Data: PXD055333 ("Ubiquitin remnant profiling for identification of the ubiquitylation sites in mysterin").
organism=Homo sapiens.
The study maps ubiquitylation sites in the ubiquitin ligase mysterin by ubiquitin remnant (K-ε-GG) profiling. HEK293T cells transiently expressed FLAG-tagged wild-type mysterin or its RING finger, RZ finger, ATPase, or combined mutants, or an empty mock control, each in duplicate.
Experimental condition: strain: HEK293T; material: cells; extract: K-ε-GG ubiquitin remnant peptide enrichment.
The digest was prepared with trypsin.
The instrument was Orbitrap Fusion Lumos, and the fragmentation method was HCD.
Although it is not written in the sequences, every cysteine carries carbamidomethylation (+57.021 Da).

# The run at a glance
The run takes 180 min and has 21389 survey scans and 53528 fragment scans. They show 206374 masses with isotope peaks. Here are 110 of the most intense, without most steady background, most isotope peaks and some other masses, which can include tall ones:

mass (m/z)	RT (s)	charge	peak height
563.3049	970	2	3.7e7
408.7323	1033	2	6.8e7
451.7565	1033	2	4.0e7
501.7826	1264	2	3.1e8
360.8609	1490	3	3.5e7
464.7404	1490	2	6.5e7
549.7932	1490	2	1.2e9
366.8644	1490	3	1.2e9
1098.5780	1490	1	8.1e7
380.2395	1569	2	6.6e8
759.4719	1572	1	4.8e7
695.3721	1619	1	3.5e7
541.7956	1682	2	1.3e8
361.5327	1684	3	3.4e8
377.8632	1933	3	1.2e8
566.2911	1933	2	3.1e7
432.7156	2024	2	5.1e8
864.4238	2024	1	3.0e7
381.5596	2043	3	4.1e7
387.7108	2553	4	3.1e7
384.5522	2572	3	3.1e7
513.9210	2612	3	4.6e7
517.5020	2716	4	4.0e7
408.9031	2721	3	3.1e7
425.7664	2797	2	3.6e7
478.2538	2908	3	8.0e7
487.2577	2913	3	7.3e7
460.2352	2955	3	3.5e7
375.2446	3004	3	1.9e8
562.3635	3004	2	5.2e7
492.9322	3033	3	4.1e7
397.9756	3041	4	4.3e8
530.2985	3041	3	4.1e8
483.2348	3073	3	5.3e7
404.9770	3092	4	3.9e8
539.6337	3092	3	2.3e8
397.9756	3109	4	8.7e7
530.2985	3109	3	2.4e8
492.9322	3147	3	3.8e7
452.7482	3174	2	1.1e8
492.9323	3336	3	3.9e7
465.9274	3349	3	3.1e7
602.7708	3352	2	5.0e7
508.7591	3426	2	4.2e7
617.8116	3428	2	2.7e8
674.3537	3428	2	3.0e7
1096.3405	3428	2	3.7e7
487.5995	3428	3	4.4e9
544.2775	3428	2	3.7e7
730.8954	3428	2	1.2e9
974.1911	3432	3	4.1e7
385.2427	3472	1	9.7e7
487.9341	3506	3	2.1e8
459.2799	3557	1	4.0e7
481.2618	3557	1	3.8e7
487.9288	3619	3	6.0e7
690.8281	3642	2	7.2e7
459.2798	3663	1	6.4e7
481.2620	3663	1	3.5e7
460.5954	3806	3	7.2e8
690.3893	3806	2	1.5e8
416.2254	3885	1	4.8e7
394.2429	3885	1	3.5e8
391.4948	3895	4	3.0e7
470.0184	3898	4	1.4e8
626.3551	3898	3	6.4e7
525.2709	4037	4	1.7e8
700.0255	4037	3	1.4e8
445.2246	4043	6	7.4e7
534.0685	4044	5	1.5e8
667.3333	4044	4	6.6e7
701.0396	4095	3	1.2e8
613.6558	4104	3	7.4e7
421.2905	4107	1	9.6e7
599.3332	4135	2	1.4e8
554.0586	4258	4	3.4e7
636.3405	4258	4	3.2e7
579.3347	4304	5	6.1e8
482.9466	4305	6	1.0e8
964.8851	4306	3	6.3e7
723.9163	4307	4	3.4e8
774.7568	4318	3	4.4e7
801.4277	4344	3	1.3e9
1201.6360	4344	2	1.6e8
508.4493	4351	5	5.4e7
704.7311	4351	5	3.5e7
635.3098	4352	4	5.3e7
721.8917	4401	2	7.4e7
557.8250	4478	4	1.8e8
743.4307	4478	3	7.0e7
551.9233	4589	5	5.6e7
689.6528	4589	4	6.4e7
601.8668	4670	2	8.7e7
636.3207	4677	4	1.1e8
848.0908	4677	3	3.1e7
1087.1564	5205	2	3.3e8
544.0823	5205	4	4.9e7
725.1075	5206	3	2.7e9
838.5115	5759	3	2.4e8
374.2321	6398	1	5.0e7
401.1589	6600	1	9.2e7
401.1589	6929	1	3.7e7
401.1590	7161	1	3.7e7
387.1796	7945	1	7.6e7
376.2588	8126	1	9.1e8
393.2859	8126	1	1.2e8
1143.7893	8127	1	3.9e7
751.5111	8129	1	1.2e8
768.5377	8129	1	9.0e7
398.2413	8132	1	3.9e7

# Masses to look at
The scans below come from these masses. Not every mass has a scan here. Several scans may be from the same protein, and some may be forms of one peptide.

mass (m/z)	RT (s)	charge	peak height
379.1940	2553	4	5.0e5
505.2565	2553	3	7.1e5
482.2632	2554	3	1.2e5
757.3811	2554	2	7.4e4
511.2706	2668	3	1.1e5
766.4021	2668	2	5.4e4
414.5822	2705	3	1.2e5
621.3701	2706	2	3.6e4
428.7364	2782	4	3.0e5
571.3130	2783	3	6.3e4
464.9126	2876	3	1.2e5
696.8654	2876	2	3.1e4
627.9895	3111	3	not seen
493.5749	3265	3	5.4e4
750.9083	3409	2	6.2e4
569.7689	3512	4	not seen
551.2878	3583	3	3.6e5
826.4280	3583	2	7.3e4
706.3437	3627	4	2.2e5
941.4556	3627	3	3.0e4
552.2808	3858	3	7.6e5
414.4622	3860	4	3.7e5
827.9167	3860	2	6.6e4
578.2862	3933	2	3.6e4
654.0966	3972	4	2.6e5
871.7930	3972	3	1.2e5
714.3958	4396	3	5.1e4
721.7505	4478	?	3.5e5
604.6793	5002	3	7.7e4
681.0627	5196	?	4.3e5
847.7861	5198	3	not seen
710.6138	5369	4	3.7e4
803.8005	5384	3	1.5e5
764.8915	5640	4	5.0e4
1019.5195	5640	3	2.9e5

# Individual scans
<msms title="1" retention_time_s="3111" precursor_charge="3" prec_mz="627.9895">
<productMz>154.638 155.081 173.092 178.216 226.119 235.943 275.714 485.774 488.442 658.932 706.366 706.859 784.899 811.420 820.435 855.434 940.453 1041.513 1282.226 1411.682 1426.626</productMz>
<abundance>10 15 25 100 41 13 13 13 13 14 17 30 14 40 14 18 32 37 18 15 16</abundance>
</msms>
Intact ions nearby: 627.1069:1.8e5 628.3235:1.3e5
Plausible peptides:
* ATAAGVK[GG]QTESTSFLEK, 90%
Protein: Proteasome subunit alpha type-6 (PSMA6, P60900)
What each peak is: 155.081 = b2-H2O+, 173.092 = b2+, 226.119 = b3-H2O+, 706.366 = y11++, 811.420 = y7+, 855.434 = y15++, 940.453 = y8+, 1041.513 = y9+, 1411.682 = y11+

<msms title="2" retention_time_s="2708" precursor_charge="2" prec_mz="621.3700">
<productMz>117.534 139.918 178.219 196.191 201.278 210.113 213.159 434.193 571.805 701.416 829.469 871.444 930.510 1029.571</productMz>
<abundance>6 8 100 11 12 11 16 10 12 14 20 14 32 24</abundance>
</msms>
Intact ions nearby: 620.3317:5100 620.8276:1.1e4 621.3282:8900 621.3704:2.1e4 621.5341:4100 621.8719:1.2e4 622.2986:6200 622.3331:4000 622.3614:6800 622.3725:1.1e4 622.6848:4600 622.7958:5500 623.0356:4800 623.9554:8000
Plausible peptides:
* VLVTGAGK[GG]GIGR, 90%
Protein: L-xylulose reductase (DCXR, Q7Z4W1)
What each peak is: 213.159 = b2+, 701.416 = y6+, 829.469 = y8+, 930.510 = y9+, 1029.571 = y10+

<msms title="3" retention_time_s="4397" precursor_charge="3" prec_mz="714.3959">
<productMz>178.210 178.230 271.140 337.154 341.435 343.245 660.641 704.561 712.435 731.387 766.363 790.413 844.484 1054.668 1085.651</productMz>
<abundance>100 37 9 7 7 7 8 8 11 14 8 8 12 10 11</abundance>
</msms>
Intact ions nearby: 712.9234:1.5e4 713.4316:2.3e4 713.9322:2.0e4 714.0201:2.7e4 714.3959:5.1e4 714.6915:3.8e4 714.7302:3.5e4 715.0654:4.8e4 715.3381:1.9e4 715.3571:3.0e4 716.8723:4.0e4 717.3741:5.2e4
Plausible peptides:
* KQQTIILDDELIQWK[GG]R, 60%
* other, 40%
Protein: Signal transducer and activator of transcription 5B (STAT5B, P51692) (or a close relative), if the peptide is right
What each peak is: 712.435 = b6+, 731.387 = y4+, 844.484 = y5+

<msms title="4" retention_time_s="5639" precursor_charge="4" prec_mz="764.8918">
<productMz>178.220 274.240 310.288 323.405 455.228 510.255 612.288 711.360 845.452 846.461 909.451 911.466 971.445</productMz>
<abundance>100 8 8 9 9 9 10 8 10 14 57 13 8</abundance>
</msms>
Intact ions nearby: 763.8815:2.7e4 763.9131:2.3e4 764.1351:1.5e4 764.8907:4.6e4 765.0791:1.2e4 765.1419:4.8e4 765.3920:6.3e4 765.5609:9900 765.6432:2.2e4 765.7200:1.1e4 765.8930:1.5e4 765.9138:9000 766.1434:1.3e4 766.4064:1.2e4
Plausible peptides:
* EM[Oxidation]LK[GG]LLDFGSLSNLQVTQPTVGM[Oxidation]NFK, 60%
* other, 40%
Protein: Small ribosomal subunit protein eS17 (RPS17, P08708), if the peptide is right
What each peak is: 455.228 = y8++, 510.255 = y9-H2O++, 612.288 = y5+, 711.360 = y6+, 845.452 = y8-CH4SO+, 909.451 = y8+

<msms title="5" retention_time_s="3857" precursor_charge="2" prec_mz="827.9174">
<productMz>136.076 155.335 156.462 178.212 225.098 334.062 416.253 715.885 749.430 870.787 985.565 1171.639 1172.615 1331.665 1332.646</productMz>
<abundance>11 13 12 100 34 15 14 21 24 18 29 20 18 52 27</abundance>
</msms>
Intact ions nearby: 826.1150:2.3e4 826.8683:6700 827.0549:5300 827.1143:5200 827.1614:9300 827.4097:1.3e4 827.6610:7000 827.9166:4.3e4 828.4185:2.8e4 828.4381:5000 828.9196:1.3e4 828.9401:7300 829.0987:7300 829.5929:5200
Plausible peptides:
* SHVCWHVYGLLQR, 90%
Protein: N-alpha-acetyltransferase 15, NatA auxiliary subunit (NAA15, Q9BXJ9) (or a close relative)
What each peak is: 136.076 = immonium Y, 225.098 = b2+, 749.430 = y6+, 985.565 = y8+, 1171.639 = y9+, 1331.665 = y10+

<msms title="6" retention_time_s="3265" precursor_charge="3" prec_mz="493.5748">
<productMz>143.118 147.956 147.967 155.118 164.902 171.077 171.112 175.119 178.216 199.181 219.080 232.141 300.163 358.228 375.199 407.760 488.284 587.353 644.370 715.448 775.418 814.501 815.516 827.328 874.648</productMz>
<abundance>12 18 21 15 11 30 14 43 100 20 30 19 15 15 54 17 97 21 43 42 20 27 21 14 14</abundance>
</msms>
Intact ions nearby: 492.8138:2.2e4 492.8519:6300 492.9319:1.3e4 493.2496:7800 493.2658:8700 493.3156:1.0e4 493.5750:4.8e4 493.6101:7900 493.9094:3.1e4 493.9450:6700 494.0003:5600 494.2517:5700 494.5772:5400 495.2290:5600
Plausible peptides:
* DMTK[GG]NMGVIAER, 99%
Protein: Anoctamin-6 (ANO6, Q4KMQ2)
What each peak is: 175.119 = y1+, 219.080 = a2+, 375.199 = y3+, 488.284 = y4+, 587.353 = y5+, 644.370 = y6+, 775.418 = y7+

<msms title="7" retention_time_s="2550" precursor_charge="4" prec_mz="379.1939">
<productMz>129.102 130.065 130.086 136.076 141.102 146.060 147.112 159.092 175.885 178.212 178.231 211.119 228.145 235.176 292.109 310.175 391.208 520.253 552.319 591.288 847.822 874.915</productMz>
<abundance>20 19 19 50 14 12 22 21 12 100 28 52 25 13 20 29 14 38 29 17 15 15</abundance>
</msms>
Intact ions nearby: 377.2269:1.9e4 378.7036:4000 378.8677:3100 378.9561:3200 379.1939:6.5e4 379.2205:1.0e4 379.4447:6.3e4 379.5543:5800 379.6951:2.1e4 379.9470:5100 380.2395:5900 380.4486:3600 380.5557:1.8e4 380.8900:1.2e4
Plausible peptides:
* ARYEAANWK[GG]YK, 99%
Protein: Proteasome subunit alpha type-6 (PSMA6, P60900)
What each peak is: 129.102 = y1-H2O+, 130.086 = y1-NH3+, 136.076 = immonium Y, 147.112 = y1+, 159.092 = immonium W, 211.119 = b2-NH3+, 228.145 = b2+, 310.175 = y2+, 391.208 = b3+, 520.253 = b4+, 552.319 = y3+, 591.288 = b5+

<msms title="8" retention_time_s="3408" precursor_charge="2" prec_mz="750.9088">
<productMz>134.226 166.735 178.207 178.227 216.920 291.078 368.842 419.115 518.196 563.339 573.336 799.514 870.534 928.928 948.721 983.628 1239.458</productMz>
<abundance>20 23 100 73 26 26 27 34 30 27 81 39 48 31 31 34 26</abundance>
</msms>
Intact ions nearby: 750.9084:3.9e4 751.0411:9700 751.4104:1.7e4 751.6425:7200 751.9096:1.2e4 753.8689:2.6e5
Plausible peptides:
* VCEEIAIIPSK[GG]K, 80%
* VCEEIAIIPSKK[GG], 5%
The site of the modification is ambiguous.
Protein: Small ribosomal subunit protein eS17 (RPS17, P08708)
What each peak is, taking the likeliest candidate: 518.196 = b4+, 573.336 = y4+, 799.514 = y6+, 870.534 = y7+, 983.628 = y8+

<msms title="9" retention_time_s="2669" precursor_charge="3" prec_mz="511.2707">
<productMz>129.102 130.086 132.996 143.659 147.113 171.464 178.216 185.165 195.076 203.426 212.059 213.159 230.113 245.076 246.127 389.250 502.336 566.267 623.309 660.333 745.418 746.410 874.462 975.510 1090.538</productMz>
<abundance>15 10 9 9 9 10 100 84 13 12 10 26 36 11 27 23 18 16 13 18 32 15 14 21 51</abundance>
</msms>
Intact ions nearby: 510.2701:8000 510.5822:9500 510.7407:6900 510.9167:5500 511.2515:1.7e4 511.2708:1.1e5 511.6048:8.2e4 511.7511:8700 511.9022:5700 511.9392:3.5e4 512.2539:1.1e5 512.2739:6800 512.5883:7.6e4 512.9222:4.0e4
Plausible peptides:
* LVTQDTENELK[GG]K, 99%
Protein: Signal transducer and activator of transcription 5B (STAT5B, P51692) (or a close relative)
What each peak is: 129.102 = y1-H2O+, 130.086 = y1-NH3+, 147.113 = y1+, 185.165 = a2+, 213.159 = b2+, 230.113 = TQ internal, 389.250 = y2+, 502.336 = y3+, 660.333 = y10++, 745.418 = y5+, 874.462 = y6+, 975.510 = y7+, 1090.538 = y8+

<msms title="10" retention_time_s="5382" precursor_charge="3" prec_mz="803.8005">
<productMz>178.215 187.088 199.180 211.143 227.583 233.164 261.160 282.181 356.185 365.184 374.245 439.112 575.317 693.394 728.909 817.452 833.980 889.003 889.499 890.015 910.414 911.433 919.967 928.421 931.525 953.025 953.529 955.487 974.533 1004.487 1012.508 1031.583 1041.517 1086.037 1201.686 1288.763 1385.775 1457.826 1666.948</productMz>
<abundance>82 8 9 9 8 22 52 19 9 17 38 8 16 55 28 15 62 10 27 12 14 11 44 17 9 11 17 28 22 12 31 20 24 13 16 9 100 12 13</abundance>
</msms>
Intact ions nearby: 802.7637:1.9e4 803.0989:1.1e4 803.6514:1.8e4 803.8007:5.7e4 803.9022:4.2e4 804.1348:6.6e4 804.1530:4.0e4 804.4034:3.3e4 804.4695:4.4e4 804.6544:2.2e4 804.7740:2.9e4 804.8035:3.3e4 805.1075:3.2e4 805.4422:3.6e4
Plausible peptides:
* LFLLQQPLAPSGLTLK[GG]SEALR, 90%
Protein: Rhomboid domain-containing protein 2 (RHBDD2, Q6NTF9)
What each peak is: 211.143 = PL internal, 233.164 = a2+, 261.160 = b2+, 282.181 = PLA internal, 374.245 = b3+, 575.317 = y5+, 693.394 = y12++, 728.909 = y13++, 817.452 = y6+, 833.980 = y15++, 889.003 = y16-H2O++, 889.499 = y16-NH3++, 953.025 = y17-H2O++, 953.529 = y17-NH3++, 1031.583 = y8+, 1201.686 = y10+, 1385.775 = y12+, 1666.948 = y15+

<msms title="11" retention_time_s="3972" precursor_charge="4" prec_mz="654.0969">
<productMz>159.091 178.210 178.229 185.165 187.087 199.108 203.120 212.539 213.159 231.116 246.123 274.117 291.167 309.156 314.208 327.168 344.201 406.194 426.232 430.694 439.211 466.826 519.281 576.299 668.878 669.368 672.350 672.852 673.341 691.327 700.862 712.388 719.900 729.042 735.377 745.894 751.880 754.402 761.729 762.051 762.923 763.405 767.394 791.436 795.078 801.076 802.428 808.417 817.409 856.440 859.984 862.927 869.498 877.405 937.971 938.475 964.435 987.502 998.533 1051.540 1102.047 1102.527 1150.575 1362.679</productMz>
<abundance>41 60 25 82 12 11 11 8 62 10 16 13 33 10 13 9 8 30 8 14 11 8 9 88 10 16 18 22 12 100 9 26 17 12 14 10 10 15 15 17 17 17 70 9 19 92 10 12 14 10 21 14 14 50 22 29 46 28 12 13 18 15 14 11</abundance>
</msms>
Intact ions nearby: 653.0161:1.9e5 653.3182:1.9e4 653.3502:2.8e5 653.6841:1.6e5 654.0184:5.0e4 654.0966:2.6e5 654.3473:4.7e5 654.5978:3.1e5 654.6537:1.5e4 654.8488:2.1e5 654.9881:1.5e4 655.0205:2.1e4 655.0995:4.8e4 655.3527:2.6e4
Plausible peptides:
* VLTPTQVK[GG]NRPTSISWDGLDSGK, 99%
Protein: Phosphatidylethanolamine-binding protein 1 (PEBP1, P30086)
What each peak is: 159.091 = immonium W, 185.165 = a2+, 199.108 = TP internal, 213.159 = b2+, 246.123 = SW-CO internal, 274.117 = SW internal, 291.167 = y3+, 309.156 = PTQ-H2O internal, 314.208 = b3+, 327.168 = PTQ internal, 406.194 = y4+, 426.232 = PTQV internal, 430.694 = y8-NH3++, 439.211 = y8++, 519.281 = y5+, 576.299 = y6+, 691.327 = y7+, 767.394 = y20+++, 801.076 = y21+++, 859.984 = b15-H2O++, 877.405 = y8+, 937.971 = y16++, 938.475 = y16++ isotope, 964.435 = y9+, 987.502 = y17++, 1051.540 = y18++, 1102.047 = y19++, 1150.575 = y20++

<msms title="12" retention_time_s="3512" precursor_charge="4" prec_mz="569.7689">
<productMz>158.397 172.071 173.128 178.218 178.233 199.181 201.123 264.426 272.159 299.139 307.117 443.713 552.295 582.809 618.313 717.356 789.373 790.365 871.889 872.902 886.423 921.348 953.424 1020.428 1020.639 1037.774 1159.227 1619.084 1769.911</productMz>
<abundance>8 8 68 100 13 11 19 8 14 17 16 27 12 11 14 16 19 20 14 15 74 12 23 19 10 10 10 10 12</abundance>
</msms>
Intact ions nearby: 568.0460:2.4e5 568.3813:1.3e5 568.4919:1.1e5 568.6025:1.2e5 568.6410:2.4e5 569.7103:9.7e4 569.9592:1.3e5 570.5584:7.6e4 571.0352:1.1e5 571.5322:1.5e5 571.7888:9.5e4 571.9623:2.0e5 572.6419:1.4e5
Plausible peptides:
* SIAVYYDNPHMVPPDK[GG]CR, 90%
Protein: Testis-expressed protein 264 (TEX264, Q9Y6I9)
What each peak is: 173.128 = a2+, 201.123 = b2+, 272.159 = b3+, 443.713 = y6++, 789.373 = y5+, 790.365 = y12++, 871.889 = y13++, 886.423 = y6+, 953.424 = y14++

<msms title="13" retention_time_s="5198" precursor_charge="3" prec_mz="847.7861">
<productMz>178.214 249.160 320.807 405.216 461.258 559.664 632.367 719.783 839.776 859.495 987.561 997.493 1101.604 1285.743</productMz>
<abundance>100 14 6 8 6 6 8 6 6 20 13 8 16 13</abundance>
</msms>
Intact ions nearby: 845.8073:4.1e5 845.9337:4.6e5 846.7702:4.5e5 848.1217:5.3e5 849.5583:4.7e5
Plausible peptides:
* LYQVEYAFK[GG]AINQGGLTSVAVR, 90%
Protein: Proteasome subunit alpha type-6 (PSMA6, P60900)
What each peak is: 249.160 = a2+, 405.216 = b3+, 632.367 = y6+, 859.495 = y9+, 987.561 = y10+, 997.493 = b17-NH3++, 1101.604 = y11+, 1285.743 = y13+

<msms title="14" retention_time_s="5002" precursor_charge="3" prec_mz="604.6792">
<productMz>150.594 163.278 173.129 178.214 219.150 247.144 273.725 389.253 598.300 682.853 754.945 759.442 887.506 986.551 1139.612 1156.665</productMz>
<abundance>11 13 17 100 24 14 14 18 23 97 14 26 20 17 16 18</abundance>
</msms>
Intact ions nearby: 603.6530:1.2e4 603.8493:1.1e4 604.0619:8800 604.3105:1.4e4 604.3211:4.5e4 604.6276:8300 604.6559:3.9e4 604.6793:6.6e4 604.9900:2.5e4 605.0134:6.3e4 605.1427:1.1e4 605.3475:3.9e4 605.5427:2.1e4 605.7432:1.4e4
Plausible peptides:
* ATQLLEGLVQELQK[GG]K, 80%
* ATQLLEGLVQELQKK[GG], 10%
The site of the modification is ambiguous.
Protein: Signal transducer and activator of transcription 5B (STAT5B, P51692) (or a close relative)
What each peak is, taking the likeliest candidate: 389.253 = y2+, 759.442 = y5+, 887.506 = y6+, 986.551 = y7+, 1156.665 = y9+

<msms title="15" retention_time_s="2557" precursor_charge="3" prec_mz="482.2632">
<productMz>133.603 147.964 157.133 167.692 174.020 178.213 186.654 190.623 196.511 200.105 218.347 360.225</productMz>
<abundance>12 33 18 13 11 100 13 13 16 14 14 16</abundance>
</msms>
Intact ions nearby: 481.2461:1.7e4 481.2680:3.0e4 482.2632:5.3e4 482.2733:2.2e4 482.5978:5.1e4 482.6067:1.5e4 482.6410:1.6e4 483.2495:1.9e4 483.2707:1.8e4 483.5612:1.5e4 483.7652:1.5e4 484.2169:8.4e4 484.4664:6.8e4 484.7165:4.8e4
Plausible peptides:
* AQNK[GG]ETSVLAAAK, 60%
* other, 40%
Protein: STE20-like serine/threonine-protein kinase (SLK, Q9H2G2), if the peptide is right
What each peak is: 200.105 = b2+, 360.225 = y4+

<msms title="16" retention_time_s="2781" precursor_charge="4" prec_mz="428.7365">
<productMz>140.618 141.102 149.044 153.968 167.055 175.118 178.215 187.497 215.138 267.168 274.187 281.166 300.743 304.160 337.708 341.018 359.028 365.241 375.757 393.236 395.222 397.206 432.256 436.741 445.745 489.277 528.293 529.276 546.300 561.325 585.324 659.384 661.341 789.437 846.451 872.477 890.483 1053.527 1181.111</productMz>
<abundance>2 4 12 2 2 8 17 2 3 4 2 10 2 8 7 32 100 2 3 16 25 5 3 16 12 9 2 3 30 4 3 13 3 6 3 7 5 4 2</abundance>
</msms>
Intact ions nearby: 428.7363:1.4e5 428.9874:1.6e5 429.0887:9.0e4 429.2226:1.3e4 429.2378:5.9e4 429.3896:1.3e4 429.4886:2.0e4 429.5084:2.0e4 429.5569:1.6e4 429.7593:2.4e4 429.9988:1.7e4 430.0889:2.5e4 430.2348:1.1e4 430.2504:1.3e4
Plausible peptides:
* RVHPALDTYIK[GG]ER, 99%
Protein: Testis-expressed protein 264 (TEX264, Q9Y6I9)
What each peak is: 175.118 = y1+, 281.166 = b5++, 304.160 = y2+, 337.708 = b6++, 365.241 = a3+, 393.236 = b3+, 395.222 = b7++, 397.206 = PALD internal, 436.741 = b8-H2O++, 445.745 = b8++, 528.293 = y3-H2O+, 529.276 = y3-NH3+, 546.300 = y3+, 561.325 = b5+, 659.384 = y4+, 789.437 = b7+, 872.477 = b8-H2O+, 890.483 = b8+

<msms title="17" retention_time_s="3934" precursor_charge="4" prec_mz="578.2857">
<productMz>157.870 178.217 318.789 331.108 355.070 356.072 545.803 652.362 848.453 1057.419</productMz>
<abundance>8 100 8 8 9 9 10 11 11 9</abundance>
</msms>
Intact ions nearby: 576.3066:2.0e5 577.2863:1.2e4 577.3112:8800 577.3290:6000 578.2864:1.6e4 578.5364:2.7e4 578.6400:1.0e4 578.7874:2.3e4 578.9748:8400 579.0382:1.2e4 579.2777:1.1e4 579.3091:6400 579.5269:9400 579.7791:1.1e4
Plausible peptides:
* AVTNHSVYCSTK[GG]GALDMLTK, 60%
* other, 40%
Protein: L-xylulose reductase (DCXR, Q7Z4W1), if the peptide is right
What each peak is: 545.803 = y9++, 848.453 = y8+

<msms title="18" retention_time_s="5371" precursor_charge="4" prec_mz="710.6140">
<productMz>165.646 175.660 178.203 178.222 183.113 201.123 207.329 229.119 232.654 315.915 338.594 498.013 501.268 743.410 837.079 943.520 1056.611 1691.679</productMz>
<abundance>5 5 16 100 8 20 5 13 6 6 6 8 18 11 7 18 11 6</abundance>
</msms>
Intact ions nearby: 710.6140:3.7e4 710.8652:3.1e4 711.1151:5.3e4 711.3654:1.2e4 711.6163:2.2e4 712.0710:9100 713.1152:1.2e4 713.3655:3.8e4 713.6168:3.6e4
Plausible peptides:
* EVITSDELMAHLGNCLLSIK[GG]PQEK, 60%
* other, 40%
Protein: Ubiquitin carboxyl-terminal hydrolase MINDY-1 (MINDY1, Q8N5J2), if the peptide is right
What each peak is: 201.123 = a2+, 229.119 = b2+, 501.268 = y4+, 743.410 = y5+, 943.520 = y7+, 1056.611 = y8+

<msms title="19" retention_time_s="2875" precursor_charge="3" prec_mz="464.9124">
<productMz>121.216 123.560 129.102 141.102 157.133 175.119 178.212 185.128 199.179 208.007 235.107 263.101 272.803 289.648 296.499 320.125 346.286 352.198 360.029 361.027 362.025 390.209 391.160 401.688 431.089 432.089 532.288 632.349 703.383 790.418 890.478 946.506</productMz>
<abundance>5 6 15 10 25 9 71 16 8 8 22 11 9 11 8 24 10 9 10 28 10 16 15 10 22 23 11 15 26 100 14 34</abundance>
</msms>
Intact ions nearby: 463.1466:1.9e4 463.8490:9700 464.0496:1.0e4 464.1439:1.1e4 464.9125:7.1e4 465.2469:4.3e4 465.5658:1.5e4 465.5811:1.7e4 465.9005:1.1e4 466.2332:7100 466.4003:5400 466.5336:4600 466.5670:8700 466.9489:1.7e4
Plausible peptides:
* LADFGVSAK[GG]NTR, 99%
Protein: STE20-like serine/threonine-protein kinase (SLK, Q9H2G2)
What each peak is: 157.133 = a2+, 175.119 = y1+, 185.128 = b2+, 235.107 = DF-CO internal, 263.101 = DF internal, 320.125 = DFG internal, 352.198 = y5++, 390.209 = y3+, 391.160 = ADFG internal, 632.349 = y4+, 703.383 = y5+, 790.418 = y6+, 946.506 = y8+

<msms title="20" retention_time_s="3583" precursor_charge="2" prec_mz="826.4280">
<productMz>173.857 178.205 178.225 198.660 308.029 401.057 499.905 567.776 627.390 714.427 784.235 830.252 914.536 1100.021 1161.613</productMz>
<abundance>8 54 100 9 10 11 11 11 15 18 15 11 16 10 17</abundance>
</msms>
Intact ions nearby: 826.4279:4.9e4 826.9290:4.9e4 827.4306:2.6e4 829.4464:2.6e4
Plausible peptides:
* LFTESCSISPK[GG]LR, 90%
Protein: Testis-expressed protein 264 (TEX264, Q9Y6I9)
What each peak is: 627.390 = y4+, 714.427 = y5+, 914.536 = y7+, 1161.613 = y9+

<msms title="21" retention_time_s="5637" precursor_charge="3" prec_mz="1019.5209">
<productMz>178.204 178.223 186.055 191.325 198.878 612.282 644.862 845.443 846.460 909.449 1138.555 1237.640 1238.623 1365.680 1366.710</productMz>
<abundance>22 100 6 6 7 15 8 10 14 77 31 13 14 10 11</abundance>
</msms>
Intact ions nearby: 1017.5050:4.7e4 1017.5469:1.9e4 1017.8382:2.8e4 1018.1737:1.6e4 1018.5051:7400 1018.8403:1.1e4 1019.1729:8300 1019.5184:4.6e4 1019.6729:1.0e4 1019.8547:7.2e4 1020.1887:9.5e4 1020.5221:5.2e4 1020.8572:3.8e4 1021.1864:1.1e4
Plausible peptides:
* EM[Oxidation]LK[GG]LLDFGSLSNLQVTQPTVGM[Oxidation]NFK, 60%
* other, 40%
Protein: Small ribosomal subunit protein eS17 (RPS17, P08708), if the peptide is right
What each peak is: 612.282 = y5+, 909.449 = y8+, 1138.555 = y10+, 1365.680 = y12+

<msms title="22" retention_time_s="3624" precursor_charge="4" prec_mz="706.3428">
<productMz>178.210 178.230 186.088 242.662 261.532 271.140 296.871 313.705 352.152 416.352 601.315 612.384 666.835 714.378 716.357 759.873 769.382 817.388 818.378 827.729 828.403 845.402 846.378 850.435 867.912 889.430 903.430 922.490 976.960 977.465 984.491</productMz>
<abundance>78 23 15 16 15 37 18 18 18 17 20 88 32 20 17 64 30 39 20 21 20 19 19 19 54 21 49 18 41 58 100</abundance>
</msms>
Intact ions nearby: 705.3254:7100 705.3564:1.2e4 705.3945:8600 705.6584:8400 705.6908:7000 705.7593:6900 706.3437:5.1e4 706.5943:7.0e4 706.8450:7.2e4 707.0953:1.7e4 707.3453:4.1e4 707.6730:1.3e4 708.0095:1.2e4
Plausible peptides:
* GVNASAQK[GG]FATDGEGYKPCDPQVIR, 90%
Protein: Spectrin beta chain, non-erythrocytic 1 (SPTBN1, Q01082)
What each peak is: 186.088 = NA internal, 271.140 = b3+, 612.384 = y5+, 666.835 = y11++, 759.873 = y13++, 817.388 = y14++, 827.729 = y21+++, 867.912 = y15++, 889.430 = y23+++, 903.430 = y16++, 976.960 = y17++, 977.465 = y17++ isotope, 984.491 = y8+

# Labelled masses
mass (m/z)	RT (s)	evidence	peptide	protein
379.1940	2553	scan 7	ARYEAANWK[GG]YK	PSMA6
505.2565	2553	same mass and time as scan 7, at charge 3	ARYEAANWK[GG]YK	PSMA6
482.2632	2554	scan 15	AQNK[GG]ETSVLAAAK (uncertain)	SLK, if the peptide is right
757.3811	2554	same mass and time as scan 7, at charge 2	ARYEAANWK[GG]YK	PSMA6
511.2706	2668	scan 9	LVTQDTENELK[GG]K	STAT5B (or a close relative)
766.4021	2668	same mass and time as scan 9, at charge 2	LVTQDTENELK[GG]K	STAT5B (or a close relative)
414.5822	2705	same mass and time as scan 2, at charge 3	VLVTGAGK[GG]GIGR	DCXR
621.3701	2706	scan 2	VLVTGAGK[GG]GIGR	DCXR
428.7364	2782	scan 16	RVHPALDTYIK[GG]ER	TEX264
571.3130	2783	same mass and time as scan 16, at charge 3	RVHPALDTYIK[GG]ER	TEX264
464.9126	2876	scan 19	LADFGVSAK[GG]NTR	SLK
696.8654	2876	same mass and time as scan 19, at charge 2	LADFGVSAK[GG]NTR	SLK
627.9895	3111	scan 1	ATAAGVK[GG]QTESTSFLEK	PSMA6
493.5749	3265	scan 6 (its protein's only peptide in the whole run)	DMTK[GG]NMGVIAER	ANO6 (rests on one peptide)
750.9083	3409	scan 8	VCEEIAIIPSK[GG]K (site uncertain)	RPS17
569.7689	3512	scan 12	SIAVYYDNPHMVPPDK[GG]CR	TEX264
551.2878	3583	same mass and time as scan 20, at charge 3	LFTESCSISPK[GG]LR	TEX264
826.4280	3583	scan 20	LFTESCSISPK[GG]LR	TEX264
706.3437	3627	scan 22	GVNASAQK[GG]FATDGEGYKPCDPQVIR	SPTBN1
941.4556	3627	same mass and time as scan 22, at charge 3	GVNASAQK[GG]FATDGEGYKPCDPQVIR	SPTBN1
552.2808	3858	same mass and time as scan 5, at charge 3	SHVCWHVYGLLQR	NAA15 (or a close relative)
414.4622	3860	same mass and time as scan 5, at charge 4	SHVCWHVYGLLQR	NAA15 (or a close relative)
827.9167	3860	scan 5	SHVCWHVYGLLQR	NAA15 (or a close relative)
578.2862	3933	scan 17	AVTNHSVYCSTK[GG]GALDMLTK (uncertain)	DCXR, if the peptide is right
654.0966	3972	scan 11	VLTPTQVK[GG]NRPTSISWDGLDSGK	PEBP1
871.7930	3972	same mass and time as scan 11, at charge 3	VLTPTQVK[GG]NRPTSISWDGLDSGK	PEBP1
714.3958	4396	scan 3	KQQTIILDDELIQWK[GG]R (uncertain)	STAT5B (or a close relative), if the peptide is right
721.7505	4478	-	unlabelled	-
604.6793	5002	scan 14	ATQLLEGLVQELQK[GG]K (site uncertain)	STAT5B (or a close relative)
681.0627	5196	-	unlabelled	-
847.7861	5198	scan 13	LYQVEYAFK[GG]AINQGGLTSVAVR	PSMA6
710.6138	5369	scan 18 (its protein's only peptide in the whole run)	EVITSDELMAHLGNCLLSIK[GG]PQEK (uncertain)	MINDY1, if the peptide is right (rests on one peptide)
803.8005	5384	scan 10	LFLLQQPLAPSGLTLK[GG]SEALR	RHBDD2
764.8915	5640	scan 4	EM[Oxidation]LK[GG]LLDFGSLSNLQVTQPTVGM[Oxidation]NFK (uncertain)	RPS17, if the peptide is right
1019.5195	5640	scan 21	EM[Oxidation]LK[GG]LLDFGSLSNLQVTQPTVGM[Oxidation]NFK (uncertain)	RPS17, if the peptide is right

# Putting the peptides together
- Scans 1, 7 and 13: 3 peptides of Proteasome subunit alpha type-6 (PSMA6, P60900). These scans cover residues 22-43, 94-104 and 165-181 of its 246 residues.
- Scans 9 and 14: 2 peptides of Signal transducer and activator of transcription 5B (STAT5B, P51692). These scans cover residues 57-71 and 153-164 of its 787 residues. Each could also come from a close relative. Scan 3 may belong here too.
- Scans 12, 16 and 20: 3 peptides of Testis-expressed protein 264 (TEX264, Q9Y6I9). These scans cover residues 63-93 and 150-162 of its 313 residues.